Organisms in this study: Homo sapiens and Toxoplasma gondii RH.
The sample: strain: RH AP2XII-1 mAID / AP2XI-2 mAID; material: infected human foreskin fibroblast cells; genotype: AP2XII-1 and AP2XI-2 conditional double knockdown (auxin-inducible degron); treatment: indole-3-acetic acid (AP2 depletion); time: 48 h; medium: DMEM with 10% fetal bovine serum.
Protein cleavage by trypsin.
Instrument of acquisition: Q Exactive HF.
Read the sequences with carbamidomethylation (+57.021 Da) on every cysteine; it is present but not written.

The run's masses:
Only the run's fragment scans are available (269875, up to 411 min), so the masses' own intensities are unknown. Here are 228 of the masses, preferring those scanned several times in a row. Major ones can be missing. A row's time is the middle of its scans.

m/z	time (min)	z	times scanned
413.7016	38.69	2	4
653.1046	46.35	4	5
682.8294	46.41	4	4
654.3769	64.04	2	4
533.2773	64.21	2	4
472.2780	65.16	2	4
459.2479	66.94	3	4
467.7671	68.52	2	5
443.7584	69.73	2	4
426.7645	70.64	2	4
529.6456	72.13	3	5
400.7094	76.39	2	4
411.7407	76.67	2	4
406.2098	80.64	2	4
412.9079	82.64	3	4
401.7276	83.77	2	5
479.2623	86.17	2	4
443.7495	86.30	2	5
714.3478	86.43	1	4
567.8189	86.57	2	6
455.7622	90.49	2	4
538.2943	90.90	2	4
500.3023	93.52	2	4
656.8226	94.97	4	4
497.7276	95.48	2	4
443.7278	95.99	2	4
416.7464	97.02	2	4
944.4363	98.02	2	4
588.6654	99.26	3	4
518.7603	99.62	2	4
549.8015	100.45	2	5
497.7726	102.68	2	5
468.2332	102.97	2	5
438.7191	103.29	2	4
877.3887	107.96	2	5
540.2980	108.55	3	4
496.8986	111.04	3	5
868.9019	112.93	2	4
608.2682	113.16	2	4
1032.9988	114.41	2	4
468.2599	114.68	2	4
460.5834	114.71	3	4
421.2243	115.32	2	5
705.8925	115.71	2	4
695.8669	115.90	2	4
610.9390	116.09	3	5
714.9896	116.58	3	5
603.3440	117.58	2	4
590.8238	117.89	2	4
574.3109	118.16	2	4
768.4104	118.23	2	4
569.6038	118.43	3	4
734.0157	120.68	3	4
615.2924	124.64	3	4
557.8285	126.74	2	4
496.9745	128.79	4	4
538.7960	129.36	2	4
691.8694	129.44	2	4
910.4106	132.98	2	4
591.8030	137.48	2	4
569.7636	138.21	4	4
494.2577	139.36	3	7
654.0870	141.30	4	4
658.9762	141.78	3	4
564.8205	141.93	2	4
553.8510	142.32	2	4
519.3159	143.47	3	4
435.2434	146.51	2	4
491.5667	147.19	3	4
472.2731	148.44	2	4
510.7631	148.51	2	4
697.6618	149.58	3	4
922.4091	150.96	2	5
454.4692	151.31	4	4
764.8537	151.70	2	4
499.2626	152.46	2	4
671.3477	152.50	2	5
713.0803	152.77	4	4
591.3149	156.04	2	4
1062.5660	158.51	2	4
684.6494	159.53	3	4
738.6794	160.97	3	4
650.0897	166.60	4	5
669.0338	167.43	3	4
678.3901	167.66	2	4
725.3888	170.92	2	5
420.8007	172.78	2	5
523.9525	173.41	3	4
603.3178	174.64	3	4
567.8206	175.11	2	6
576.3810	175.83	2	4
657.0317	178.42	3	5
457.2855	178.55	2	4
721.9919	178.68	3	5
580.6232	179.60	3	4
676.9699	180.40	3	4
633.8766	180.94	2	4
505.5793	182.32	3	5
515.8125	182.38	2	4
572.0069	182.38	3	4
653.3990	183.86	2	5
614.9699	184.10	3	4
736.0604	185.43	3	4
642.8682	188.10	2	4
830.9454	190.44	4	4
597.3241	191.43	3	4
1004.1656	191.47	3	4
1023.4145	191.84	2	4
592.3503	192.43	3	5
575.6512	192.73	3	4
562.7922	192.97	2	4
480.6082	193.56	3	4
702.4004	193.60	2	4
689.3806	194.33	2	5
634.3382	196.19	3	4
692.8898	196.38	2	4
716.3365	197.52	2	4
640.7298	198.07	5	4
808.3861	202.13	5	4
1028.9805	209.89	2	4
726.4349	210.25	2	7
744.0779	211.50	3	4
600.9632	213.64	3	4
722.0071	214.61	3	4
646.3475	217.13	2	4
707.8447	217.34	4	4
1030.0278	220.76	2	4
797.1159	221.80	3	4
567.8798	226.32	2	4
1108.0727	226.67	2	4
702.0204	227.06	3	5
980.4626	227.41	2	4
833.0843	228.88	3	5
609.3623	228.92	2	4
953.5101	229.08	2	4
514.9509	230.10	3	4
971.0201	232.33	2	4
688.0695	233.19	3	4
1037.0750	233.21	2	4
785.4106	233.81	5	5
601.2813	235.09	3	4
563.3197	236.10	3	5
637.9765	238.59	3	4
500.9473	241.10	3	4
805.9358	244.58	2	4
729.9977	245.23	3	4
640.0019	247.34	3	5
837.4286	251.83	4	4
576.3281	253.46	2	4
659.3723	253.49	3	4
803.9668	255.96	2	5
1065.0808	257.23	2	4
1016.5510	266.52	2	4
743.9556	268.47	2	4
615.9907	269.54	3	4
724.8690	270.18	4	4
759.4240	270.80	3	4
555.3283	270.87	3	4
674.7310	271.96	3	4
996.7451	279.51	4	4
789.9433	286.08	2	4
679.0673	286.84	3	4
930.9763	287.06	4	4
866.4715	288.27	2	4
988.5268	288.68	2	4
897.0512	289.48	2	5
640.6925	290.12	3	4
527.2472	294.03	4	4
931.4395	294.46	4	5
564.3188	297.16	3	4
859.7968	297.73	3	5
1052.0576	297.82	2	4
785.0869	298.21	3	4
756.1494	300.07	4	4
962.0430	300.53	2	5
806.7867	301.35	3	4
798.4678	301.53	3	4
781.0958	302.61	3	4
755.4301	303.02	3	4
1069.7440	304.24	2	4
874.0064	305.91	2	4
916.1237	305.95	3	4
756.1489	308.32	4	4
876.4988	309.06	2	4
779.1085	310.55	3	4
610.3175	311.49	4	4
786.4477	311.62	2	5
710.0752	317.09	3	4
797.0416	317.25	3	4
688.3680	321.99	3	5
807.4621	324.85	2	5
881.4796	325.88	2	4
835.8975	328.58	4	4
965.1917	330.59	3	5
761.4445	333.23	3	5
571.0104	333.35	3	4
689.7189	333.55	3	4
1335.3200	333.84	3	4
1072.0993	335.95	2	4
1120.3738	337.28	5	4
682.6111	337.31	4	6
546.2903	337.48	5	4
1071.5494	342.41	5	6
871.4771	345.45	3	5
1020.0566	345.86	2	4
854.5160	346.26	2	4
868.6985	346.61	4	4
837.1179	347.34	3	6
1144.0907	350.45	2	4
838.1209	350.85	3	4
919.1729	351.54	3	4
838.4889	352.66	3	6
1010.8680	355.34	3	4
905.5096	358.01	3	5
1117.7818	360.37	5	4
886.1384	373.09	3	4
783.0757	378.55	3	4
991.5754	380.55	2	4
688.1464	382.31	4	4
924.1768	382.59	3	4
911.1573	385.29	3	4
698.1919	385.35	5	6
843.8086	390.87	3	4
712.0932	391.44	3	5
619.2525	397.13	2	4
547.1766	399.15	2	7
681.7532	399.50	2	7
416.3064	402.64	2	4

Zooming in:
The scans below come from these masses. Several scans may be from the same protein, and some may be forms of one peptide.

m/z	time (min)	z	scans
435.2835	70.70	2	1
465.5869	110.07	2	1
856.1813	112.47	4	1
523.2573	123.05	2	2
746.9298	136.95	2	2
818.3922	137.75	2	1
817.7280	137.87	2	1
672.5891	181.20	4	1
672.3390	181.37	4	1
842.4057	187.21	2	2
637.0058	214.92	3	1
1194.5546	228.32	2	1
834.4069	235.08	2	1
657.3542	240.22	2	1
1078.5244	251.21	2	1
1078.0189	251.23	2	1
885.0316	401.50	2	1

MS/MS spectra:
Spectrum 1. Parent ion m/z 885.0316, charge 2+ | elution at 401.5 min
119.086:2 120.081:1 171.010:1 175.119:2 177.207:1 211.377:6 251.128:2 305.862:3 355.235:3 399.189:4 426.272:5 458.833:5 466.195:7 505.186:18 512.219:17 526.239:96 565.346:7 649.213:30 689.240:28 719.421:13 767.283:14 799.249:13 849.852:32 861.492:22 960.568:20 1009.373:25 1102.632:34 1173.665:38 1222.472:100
Best candidate: GILAAVAAAAVAAGLFGAVR
Chance of being right: 0.90
Close rivals: none found
Peak annotations: 1173.665 (y13), 1102.632 (y12), 861.492 (y9), 960.568 (y10), 719.421 (y7), 426.272 (b5), 355.235 (b4), 175.119 (y1), 120.081 (immonium F)

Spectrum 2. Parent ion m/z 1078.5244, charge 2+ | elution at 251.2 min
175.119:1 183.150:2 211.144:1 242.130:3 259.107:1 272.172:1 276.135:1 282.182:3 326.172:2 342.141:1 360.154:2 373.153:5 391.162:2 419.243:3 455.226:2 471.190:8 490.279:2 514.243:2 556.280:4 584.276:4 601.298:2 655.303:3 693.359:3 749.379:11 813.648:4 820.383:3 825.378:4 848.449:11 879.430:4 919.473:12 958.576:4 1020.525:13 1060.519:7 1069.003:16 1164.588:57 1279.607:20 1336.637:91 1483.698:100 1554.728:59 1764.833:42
Best candidate: QFDPLAFGDGSTAVGMAAFPR as its M+1 isotope
Chance of being right: 0.99
Close rivals: none found
Peak annotations: 1483.698 (y15), 1336.637 (y14), 1554.728 (y16), 1164.588 (y12), 1279.607 (y13), 1069.003 (parent-H2O²⁺), 1020.525 (y10), 919.473 (y9), 749.379 (y7), 848.449 (y8), 471.190 (b4-NH3), 373.153 (b3-H2O), 584.276 (b5-NH3), 282.182 (internal PLA), 419.243 (y3), 655.303 (b6-NH3), 490.279 (y4), 601.298 (b5), 391.162 (b3), 326.172 (internal DPL), 360.154 (internal FDP), 183.150 (internal PL-CO), 272.172 (y2), 175.119 (y1), 211.144 (internal PL), 276.135 (b2), 259.107 (b2-NH3)

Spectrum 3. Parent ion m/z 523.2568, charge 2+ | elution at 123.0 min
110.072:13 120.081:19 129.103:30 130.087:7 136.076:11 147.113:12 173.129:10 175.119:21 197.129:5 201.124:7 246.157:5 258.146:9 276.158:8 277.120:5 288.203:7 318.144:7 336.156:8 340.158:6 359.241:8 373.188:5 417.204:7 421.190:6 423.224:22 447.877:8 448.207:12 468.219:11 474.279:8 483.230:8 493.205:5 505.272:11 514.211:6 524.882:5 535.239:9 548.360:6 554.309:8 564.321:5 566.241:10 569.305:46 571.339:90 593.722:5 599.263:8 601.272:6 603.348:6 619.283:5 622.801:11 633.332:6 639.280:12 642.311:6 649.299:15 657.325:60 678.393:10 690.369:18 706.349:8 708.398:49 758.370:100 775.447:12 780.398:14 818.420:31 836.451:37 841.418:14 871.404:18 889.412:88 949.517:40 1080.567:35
Best candidate: GVMTSFFEK
Chance of being right: 0.99
Close rivals: none found
Peak annotations: 758.370 (y6), 889.412 (y7), 657.325 (y5), 129.103 (a2), 423.224 (y3), 120.081 (immonium F), 871.404 (y7-H2O), 147.113 (y1), 258.146 (y2-H2O), 336.156 (internal TSF), 276.158 (y2), 130.087 (y1-NH3), 318.144 (internal TSF-H2O)

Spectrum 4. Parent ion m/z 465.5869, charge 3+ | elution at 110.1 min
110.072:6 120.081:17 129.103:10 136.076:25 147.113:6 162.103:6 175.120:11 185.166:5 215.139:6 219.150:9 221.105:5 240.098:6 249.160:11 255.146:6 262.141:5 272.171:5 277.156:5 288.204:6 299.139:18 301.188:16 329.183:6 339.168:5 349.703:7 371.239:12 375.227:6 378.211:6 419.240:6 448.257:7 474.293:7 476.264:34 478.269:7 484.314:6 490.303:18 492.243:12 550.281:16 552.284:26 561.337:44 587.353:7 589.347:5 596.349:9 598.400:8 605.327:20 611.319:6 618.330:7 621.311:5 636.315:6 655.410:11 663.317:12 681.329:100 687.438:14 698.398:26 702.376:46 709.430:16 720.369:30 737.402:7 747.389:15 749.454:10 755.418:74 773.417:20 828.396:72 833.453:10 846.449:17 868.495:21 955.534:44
Best candidate: YYLSLGHALTTR
Chance of being right: 0.99
Close rivals: none found
Peak annotations: 755.418 (y7), 561.337 (y5), 955.534 (y9), 698.398 (y6), 136.076 (immonium Y), 868.495 (y8), 490.303 (y4), 299.139 (a2), 175.120 (y1), 349.703 (y6²⁺), 737.402 (y7-H2O), 478.269 (y9²⁺), 110.072 (immonium H), 378.211 (y7²⁺), 272.171 (y5-H2O²⁺)

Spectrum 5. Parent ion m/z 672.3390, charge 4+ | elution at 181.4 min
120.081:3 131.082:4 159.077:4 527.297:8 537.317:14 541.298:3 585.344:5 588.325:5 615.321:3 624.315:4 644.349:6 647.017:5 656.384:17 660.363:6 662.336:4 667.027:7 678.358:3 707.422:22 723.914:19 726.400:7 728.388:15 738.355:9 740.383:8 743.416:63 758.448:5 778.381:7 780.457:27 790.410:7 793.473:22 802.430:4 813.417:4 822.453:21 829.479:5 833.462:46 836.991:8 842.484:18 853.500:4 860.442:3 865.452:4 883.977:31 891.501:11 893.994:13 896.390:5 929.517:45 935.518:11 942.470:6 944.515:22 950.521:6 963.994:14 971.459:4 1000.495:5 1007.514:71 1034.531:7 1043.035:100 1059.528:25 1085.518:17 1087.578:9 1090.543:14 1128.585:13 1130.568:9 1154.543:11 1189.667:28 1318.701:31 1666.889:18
Best candidate: SASGEGLASCTPLHEFLSVSAQRPGK
Chance of being right: 0.99
Close rivals: none found
Peak annotations: 1043.035 (y19²⁺), 1007.514 (y18²⁺), 743.416 (y7), 833.462 (y15²⁺), 929.517 (y9), 1318.701 (y12), 883.977 (y16²⁺), 1189.667 (y11), 842.484 (y8), 656.384 (y6), 728.388 (y13²⁺), 963.994 (y17²⁺), 585.344 (y5), 159.077 (b2), 624.315 (internal PLHEF), 131.082 (a2), 120.081 (immonium F)

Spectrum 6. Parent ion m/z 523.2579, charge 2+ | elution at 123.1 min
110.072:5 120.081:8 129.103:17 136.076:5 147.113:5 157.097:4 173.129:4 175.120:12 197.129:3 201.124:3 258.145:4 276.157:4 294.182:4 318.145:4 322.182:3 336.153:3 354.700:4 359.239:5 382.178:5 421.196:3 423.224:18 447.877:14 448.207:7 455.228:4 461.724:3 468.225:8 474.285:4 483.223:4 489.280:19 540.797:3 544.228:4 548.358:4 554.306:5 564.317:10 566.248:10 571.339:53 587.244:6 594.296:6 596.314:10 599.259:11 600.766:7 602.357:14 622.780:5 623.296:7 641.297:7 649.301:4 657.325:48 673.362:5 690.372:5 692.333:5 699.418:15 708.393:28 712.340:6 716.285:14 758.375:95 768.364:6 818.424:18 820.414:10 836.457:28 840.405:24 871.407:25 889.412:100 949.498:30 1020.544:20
Same precursor as scan 3 and at about the same time. The peaks in common include scan 3's y1, y2, y3, y5, y6 and y7.
Best candidate: GVMTSFFEK
Chance of being right: 0.99
Close rivals: none found
Peak annotations: 889.412 (y7), 758.375 (y6), 657.325 (y5), 871.407 (y7-H2O), 423.224 (y3), 129.103 (a2), 120.081 (immonium F), 147.113 (y1), 382.178 (internal SFF), 483.223 (internal TSFF), 276.157 (y2), 157.097 (b2), 258.145 (y2-H2O)

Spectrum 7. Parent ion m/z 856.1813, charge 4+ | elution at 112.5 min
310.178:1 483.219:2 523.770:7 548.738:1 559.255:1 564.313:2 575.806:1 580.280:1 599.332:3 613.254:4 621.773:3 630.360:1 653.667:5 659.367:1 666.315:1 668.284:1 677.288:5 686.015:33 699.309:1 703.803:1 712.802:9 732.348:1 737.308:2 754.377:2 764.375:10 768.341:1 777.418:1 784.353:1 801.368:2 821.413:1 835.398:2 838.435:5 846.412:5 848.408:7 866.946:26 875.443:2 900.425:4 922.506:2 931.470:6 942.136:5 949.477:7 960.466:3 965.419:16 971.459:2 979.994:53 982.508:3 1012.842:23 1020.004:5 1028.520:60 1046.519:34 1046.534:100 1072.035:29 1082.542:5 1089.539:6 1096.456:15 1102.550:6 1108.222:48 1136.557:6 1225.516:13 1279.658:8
Best candidate: VGQTGRPPQTGAESPPEGPSRPSYLSEGWAAVR
Chance of being right: 0.90
Close rivals: none found
Peak annotations: 1028.520 (y19²⁺), 979.994 (y18²⁺), 1108.222 (y32³⁺), 1046.519 (y30³⁺), 686.015 (y19³⁺), 1072.035 (y20²⁺), 866.946 (y16²⁺), 1012.842 (y29³⁺), 1279.658 (b13), 1136.557 (y21²⁺), 931.470 (y17²⁺), 1020.004 (y19-NH3²⁺), 838.435 (y15²⁺), 653.667 (y18³⁺), 599.332 (b6), 875.443 (y8), 575.806 (b12²⁺), 659.367 (y6)

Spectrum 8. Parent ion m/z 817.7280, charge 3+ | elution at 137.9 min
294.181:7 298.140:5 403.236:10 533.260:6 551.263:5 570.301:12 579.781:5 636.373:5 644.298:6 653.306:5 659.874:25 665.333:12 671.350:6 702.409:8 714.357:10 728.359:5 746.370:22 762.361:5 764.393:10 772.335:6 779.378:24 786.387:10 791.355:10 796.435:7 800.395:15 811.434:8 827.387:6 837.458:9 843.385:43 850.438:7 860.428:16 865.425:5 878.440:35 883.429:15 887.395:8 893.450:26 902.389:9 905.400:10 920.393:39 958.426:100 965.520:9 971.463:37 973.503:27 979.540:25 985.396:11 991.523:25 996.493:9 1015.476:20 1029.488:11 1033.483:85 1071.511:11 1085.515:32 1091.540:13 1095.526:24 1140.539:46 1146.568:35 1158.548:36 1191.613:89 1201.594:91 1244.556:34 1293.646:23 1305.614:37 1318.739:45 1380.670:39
Best candidate: RADVQTGDDISFLLEEERDDK
Chance of being right: 0.99
Close rivals: none found
Peak annotations: 958.426 (b9), 1033.483 (y8), 1140.539 (b11-H2O), 843.385 (b8), 920.393 (y7), 1380.670 (y11), 1305.614 (b12), 1158.548 (b11), 1146.568 (y9), 1095.526 (b19²⁺), 1293.646 (y10), 1015.476 (y8-H2O), 570.301 (b5), 1071.511 (b10), 1029.488 (b18-NH3²⁺), 791.355 (y6), 902.389 (y7-H2O), 644.298 (y5-H2O), 671.350 (b6), 533.260 (y4), 653.306 (b12²⁺), 579.781 (b11²⁺)

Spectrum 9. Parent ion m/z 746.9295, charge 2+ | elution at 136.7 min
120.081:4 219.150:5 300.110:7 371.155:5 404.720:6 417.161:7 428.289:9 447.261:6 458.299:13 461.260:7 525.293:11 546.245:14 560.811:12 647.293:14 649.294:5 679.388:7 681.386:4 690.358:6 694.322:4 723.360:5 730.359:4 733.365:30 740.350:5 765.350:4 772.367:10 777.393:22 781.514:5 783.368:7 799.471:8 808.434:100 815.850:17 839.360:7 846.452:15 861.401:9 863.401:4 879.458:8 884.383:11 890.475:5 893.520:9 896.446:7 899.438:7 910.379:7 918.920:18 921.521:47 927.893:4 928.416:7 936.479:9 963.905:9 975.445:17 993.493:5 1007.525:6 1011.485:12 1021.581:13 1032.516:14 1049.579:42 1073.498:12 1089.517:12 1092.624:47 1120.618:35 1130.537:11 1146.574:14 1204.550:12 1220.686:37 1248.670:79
Best candidate: GIRPPSAEIQAQIL
Chance of being right: 0.99
Close rivals: none found
Peak annotations: 808.434 (b8), 1248.670 (b12), 1092.624 (a11), 921.521 (b9), 1049.579 (b10), 1220.686 (a12), 1120.618 (b11), 1021.581 (a10), 560.811 (b11²⁺), 525.293 (b10²⁺), 893.520 (a9), 461.260 (b9²⁺), 679.388 (b7), 404.720 (b8²⁺), 681.386 (b13²⁺)

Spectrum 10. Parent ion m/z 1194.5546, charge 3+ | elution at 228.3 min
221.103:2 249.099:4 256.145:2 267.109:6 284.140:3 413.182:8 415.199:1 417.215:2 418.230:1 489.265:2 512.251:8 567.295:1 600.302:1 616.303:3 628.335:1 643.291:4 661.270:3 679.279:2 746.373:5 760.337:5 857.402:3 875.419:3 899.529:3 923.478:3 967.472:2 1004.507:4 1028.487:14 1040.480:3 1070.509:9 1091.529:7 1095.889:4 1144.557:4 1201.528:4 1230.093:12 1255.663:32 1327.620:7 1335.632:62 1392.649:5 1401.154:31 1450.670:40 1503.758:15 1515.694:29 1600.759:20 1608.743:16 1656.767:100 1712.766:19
Best candidate: not identified

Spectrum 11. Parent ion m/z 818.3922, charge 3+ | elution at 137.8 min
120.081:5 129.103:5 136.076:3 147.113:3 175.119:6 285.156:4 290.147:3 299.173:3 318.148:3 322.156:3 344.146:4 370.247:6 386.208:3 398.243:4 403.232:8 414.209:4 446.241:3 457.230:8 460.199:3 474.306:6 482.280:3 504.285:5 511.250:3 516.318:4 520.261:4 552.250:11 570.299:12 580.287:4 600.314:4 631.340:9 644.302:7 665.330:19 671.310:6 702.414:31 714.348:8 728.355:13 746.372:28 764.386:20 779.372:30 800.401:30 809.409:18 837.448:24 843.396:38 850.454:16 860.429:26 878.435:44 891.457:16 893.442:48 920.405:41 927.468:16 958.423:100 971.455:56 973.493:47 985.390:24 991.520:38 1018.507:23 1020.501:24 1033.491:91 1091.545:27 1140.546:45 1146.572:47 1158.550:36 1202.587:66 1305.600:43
Best candidate: RADVQTGDDISFLLEEERDDK as its M+2 isotope
Chance of being right: 0.90
Close rivals: none found
Peak annotations: 958.423 (b9), 1033.491 (y8), 1146.572 (y9), 1140.546 (b11-H2O), 1305.600 (b12), 920.405 (y7), 843.396 (b8), 1158.550 (b11), 728.355 (b7), 570.299 (b5), 644.302 (y5-H2O), 120.081 (immonium F), 129.103 (y1-H2O), 344.146 (internal DDI), 147.113 (y1), 386.208 (internal VQTG)

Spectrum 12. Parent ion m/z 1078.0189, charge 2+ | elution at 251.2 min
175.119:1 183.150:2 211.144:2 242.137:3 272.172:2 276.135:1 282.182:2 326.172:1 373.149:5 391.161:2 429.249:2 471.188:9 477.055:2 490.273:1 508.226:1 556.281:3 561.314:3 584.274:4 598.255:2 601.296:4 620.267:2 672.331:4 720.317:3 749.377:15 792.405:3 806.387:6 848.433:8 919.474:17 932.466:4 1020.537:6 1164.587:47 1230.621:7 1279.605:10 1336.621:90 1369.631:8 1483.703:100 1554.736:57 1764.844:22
Best candidate: QFDPLAFGDGSTAVGMAAFPR
Chance of being right: 0.99
Close rivals: none found
Peak annotations: 1483.703 (y15), 1336.621 (y14), 1554.736 (y16), 1164.587 (y12), 1764.844 (y18), 919.474 (y9), 749.377 (y7), 1279.605 (y13), 471.188 (b4-NH3), 848.433 (y8), 1020.537 (y10), 373.149 (b3-H2O), 584.274 (b5-NH3), 601.296 (b5), 672.331 (b6), 561.314 (y5), 391.161 (b3), 282.182 (internal PLA), 272.172 (y2), 183.150 (internal PL-CO), 429.249 (internal PLAF), 211.144 (internal PL), 326.172 (internal DPL), 490.273 (y4), 175.119 (y1), 276.135 (b2)

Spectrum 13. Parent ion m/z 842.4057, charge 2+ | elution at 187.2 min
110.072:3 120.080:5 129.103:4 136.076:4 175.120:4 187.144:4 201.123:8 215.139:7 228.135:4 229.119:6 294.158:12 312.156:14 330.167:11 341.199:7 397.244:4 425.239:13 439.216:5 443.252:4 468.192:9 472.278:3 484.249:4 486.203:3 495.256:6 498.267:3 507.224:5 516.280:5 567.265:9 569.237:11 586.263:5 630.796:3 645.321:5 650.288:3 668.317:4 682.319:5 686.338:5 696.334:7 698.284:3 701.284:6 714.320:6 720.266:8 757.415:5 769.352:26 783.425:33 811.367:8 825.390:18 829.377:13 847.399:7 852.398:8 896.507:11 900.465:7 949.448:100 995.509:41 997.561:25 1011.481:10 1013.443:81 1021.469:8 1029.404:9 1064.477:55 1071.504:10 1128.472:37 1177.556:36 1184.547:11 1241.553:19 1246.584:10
Best candidate: EVTLIDPM(+15.99)SLCDFK
Chance of being right: 0.99
Close rivals: none found
Peak annotations: 949.448 (y8-CH4SO), 1013.443 (y8), 1064.477 (y9-CH4SO), 1128.472 (y9), 1177.556 (y10-CH4SO), 769.352 (y6), 1241.553 (y10), 312.156 (b3-H2O), 425.239 (b4-H2O), 569.237 (y4), 330.167 (b3), 201.123 (a2), 720.266 (internal PM(+15.99)SLCD), 229.119 (b2), 120.080 (immonium F), 682.319 (y5), 507.224 (y8²⁺), 129.103 (y1-H2O), 443.252 (b4)

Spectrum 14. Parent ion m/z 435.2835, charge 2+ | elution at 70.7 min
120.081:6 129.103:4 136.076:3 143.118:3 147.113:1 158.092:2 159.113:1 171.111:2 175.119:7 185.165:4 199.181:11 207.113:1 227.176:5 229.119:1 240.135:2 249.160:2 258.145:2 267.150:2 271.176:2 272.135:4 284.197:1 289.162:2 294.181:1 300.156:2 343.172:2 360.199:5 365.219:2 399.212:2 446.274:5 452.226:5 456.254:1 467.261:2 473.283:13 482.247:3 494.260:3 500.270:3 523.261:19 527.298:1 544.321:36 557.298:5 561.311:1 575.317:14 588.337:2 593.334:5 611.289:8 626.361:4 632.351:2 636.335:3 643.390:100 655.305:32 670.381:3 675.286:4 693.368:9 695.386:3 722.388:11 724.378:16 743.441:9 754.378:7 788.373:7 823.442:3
Best candidate: LIVALANR
Chance of being right: 0.99
Close rivals: none found
Peak annotations: 643.390 (y6), 544.321 (y5), 473.283 (y4), 199.181 (a2), 175.119 (y1), 360.199 (y3), 227.176 (b2), 626.361 (y6-NH3), 272.135 (y2-NH3), 143.118 (internal VA-CO), 343.172 (y3-NH3), 158.092 (y1-NH3), 289.162 (y2), 171.111 (internal VA), 284.197 (internal IVA), 456.254 (y4-NH3), 527.298 (y5-NH3)

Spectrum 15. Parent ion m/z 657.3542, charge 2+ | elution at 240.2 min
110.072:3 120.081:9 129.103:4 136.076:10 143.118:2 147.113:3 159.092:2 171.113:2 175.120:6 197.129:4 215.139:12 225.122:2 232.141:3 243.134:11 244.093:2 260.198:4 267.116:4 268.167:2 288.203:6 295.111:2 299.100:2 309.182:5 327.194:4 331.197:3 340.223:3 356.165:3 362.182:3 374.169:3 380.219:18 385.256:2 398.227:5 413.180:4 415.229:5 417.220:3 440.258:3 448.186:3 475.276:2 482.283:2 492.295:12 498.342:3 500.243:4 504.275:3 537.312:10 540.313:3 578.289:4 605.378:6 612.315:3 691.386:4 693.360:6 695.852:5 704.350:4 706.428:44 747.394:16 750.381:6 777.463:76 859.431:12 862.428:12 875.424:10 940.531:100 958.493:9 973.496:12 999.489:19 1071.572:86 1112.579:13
Best candidate: ELMYATLIFGR
Chance of being right: 0.99
Close rivals: none found
Peak annotations: 940.531 (y8), 1071.572 (y9), 777.463 (y7), 706.428 (y6), 215.139 (a2), 492.295 (y4), 243.134 (b2), 136.076 (immonium Y), 120.081 (immonium F), 175.120 (y1), 605.378 (y5), 267.116 (internal MY-CO), 362.182 (y3-NH3), 356.165 (b3-H2O), 232.141 (y2), 225.122 (b2-H2O), 295.111 (internal MY)

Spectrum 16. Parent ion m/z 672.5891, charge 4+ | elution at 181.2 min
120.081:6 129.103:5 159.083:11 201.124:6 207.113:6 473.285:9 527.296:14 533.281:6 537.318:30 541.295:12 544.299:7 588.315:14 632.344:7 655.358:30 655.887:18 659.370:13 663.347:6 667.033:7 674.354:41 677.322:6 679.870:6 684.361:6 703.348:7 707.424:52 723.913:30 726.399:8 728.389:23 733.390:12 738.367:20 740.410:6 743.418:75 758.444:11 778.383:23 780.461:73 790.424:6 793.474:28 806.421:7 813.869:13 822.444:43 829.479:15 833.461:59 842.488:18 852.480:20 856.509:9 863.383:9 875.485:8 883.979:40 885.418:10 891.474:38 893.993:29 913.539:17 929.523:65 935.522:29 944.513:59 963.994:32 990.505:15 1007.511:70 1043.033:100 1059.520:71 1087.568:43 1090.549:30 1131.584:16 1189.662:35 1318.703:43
Best candidate: SASGEGLASCTPLHEFLSVSAQRPGK as its M+1 isotope
Chance of being right: 0.90
Close rivals: none found
Peak annotations: 1043.033 (y19²⁺), 743.418 (y7), 1007.511 (y18²⁺), 929.523 (y9), 833.461 (y15²⁺), 1318.703 (y12), 883.979 (y16²⁺), 1189.662 (y11), 963.994 (y17²⁺), 1090.549 (y20-H2O²⁺), 728.389 (y13²⁺), 842.488 (y8), 813.869 (b16-H2O²⁺), 733.390 (y20³⁺), 875.485 (y16-NH3²⁺), 726.399 (y7-NH3), 120.081 (immonium F), 201.124 (internal LS), 129.103 (y1-H2O)

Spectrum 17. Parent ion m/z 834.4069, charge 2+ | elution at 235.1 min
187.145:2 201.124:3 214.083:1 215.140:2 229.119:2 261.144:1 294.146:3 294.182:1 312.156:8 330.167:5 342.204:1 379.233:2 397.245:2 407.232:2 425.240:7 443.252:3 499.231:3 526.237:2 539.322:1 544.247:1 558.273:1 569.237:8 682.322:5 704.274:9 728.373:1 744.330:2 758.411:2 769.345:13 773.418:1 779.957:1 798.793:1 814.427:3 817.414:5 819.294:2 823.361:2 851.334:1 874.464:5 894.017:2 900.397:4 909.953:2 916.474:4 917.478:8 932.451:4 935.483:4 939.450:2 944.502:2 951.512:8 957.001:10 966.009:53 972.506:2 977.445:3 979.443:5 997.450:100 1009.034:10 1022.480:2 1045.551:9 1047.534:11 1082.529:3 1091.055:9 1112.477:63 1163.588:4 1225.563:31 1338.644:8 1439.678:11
Compared with scan 13, this peptide measures about 16.00 Da lighter. Recurring here: scan 13's b2, b3, b4, y4 and y5. Moved by the same mass, divided by the ion's charge: that scan's y8 to 997.450, y8²⁺ to 499.231, y9 to 1112.477, y10 to 1225.563.
Best candidate: EVTLIDPMSLCDFK
Chance of being right: 0.99
Close rivals: none found
Peak annotations: 997.450 (y8), 1112.477 (y9), 1225.563 (y10), 1439.678 (y12), 704.274 (internal PMSLCD), 569.237 (y4), 1338.644 (y11), 312.156 (b3-H2O), 425.240 (b4-H2O), 330.167 (b3), 979.443 (y8-H2O), 682.322 (y5), 900.397 (y7), 443.252 (b4), 201.124 (a2), 499.231 (y8²⁺), 215.140 (internal TL), 187.145 (internal TL-CO), 229.119 (b2), 294.182 (y2), 342.204 (internal LID)

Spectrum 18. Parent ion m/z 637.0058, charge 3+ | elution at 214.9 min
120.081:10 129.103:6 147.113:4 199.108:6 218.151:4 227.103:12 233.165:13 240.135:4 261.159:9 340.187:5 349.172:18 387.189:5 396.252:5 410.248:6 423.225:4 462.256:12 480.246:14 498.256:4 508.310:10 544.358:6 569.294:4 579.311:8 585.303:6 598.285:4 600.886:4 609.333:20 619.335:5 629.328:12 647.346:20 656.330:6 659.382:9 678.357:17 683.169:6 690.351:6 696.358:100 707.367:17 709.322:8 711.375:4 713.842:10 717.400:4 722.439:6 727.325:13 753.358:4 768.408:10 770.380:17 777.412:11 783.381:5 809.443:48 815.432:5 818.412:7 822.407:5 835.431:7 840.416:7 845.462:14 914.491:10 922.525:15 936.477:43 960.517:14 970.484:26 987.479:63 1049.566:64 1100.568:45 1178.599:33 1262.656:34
Best candidate: FIEKEPAGDLISFISDK
Chance of being right: 0.99
Close rivals: none found
Peak annotations: 696.358 (y6), 987.479 (b9), 809.443 (y7), 1100.568 (b10), 1262.656 (y12), 647.346 (b5), 609.333 (y5), 349.172 (y3), 922.525 (y8), 233.165 (a2), 227.103 (internal EP), 629.328 (b5-H2O), 462.256 (y4), 120.081 (immonium F), 261.159 (b2), 199.108 (internal EP-CO), 129.103 (y1-H2O), 815.432 (b7), 387.189 (internal EKE), 147.113 (y1)

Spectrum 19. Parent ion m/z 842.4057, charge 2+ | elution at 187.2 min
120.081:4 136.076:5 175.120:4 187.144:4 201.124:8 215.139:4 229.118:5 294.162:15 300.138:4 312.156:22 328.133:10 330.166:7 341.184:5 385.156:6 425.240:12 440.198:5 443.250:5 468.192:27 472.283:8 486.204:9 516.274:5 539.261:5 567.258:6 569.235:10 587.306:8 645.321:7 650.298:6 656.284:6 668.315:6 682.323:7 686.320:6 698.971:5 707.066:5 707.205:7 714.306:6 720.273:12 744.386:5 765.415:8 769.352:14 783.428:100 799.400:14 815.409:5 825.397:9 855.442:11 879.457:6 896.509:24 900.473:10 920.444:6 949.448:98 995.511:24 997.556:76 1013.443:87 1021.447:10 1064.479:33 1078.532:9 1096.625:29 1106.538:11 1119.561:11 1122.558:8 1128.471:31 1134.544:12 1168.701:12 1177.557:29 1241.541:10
The same precursor as scan 13 and at about the same time. Recurring here: that scan's b2, b3, b4, y4, y5, y6, y8 and y9.
Best candidate: EVTLIDPM(+15.99)SLCDFK
Chance of being right: 0.99
Close rivals: none found
Peak annotations: 949.448 (y8-CH4SO), 1013.443 (y8), 1128.471 (y9), 1177.557 (y10-CH4SO), 312.156 (b3-H2O), 769.352 (y6), 720.273 (internal PM(+15.99)SLCD), 425.240 (b4-H2O), 569.235 (y4), 201.124 (a2), 682.323 (y5), 330.166 (b3), 229.118 (b2), 443.250 (b4), 120.081 (immonium F)
Further peaks fit a co-eluting peptide: LLFQHCPVIEITTDDVEGGPTGK (3+, m/z 842.76): 516.274 (y6), 645.321 (y7), 744.386 (y8), 995.511 (b8)

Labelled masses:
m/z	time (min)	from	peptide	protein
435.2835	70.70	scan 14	LIVALANR	Ubiquitin-like domain-containing protein (B9Q3M1)
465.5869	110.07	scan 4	YYLSLGHALTTR	Transmembrane protein (B9QCF8)
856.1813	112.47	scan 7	VGQTGRPPQTGAESPPEGPSRPSYLSEGWAAVR	Transmembrane protein (B9QCF8)
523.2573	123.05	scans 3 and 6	GVMTSFFEK	Exportin-5 C-terminal domain-containing protein (V4Z0I5)
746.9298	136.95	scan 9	GIRPPSAEIQAQIL	Ubiquitin-like domain-containing protein (B9Q3M1)
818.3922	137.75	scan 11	RADVQTGDDISFLLEEERDDK as its M+2 isotope	Transmembrane protein (B9QCF8)
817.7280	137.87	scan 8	RADVQTGDDISFLLEEERDDK	Transmembrane protein (B9QCF8)
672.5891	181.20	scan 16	SASGEGLASCTPLHEFLSVSAQRPGK as its M+1 isotope	Exportin-5 C-terminal domain-containing protein (V4Z0I5)
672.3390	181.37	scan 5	SASGEGLASCTPLHEFLSVSAQRPGK	Exportin-5 C-terminal domain-containing protein (V4Z0I5)
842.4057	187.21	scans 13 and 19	EVTLIDPM(+15.99)SLCDFK	Ubiquitin-like domain-containing protein (B9Q3M1)
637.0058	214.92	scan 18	FIEKEPAGDLISFISDK	Transmembrane protein (B9QCF8)
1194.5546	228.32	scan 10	unknown	-
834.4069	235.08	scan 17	EVTLIDPMSLCDFK	Ubiquitin-like domain-containing protein (B9Q3M1)
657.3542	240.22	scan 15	ELMYATLIFGR	Transmembrane protein (B9QCF8)
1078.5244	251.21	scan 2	QFDPLAFGDGSTAVGMAAFPR as its M+1 isotope	Exportin-5 C-terminal domain-containing protein (V4Z0I5)
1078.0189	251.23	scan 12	QFDPLAFGDGSTAVGMAAFPR	Exportin-5 C-terminal domain-containing protein (V4Z0I5)
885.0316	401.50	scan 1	GILAAVAAAAVAAGLFGAVR	Transmembrane protein (B9QCF8)

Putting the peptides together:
- Scans 1, 4, 7, 8, 11, 15 and 18: 6 peptides of Transmembrane protein (BN1205_006990, B9QCF8, Toxoplasma gondii). These scans cover residues 57-73, 81-91, 239-271, 276-295, 373-384 and 547-567 of its 577 residues.
- Scans 2, 3, 5, 6, 12 and 16: 3 peptides of Exportin-5 C-terminal domain-containing protein (TGVEG_288460, V4Z0I5, Toxoplasma gondii). These scans cover residues 1592-1600, 1602-1622 and 1628-1653 of its 1816 residues.
- Scans 9, 13, 14, 17 and 19: 3 peptides of Ubiquitin-like domain-containing protein (BN1205_036920, B9Q3M1, Toxoplasma gondii). These scans cover residues 33-40 and 81-108 of its 108 residues.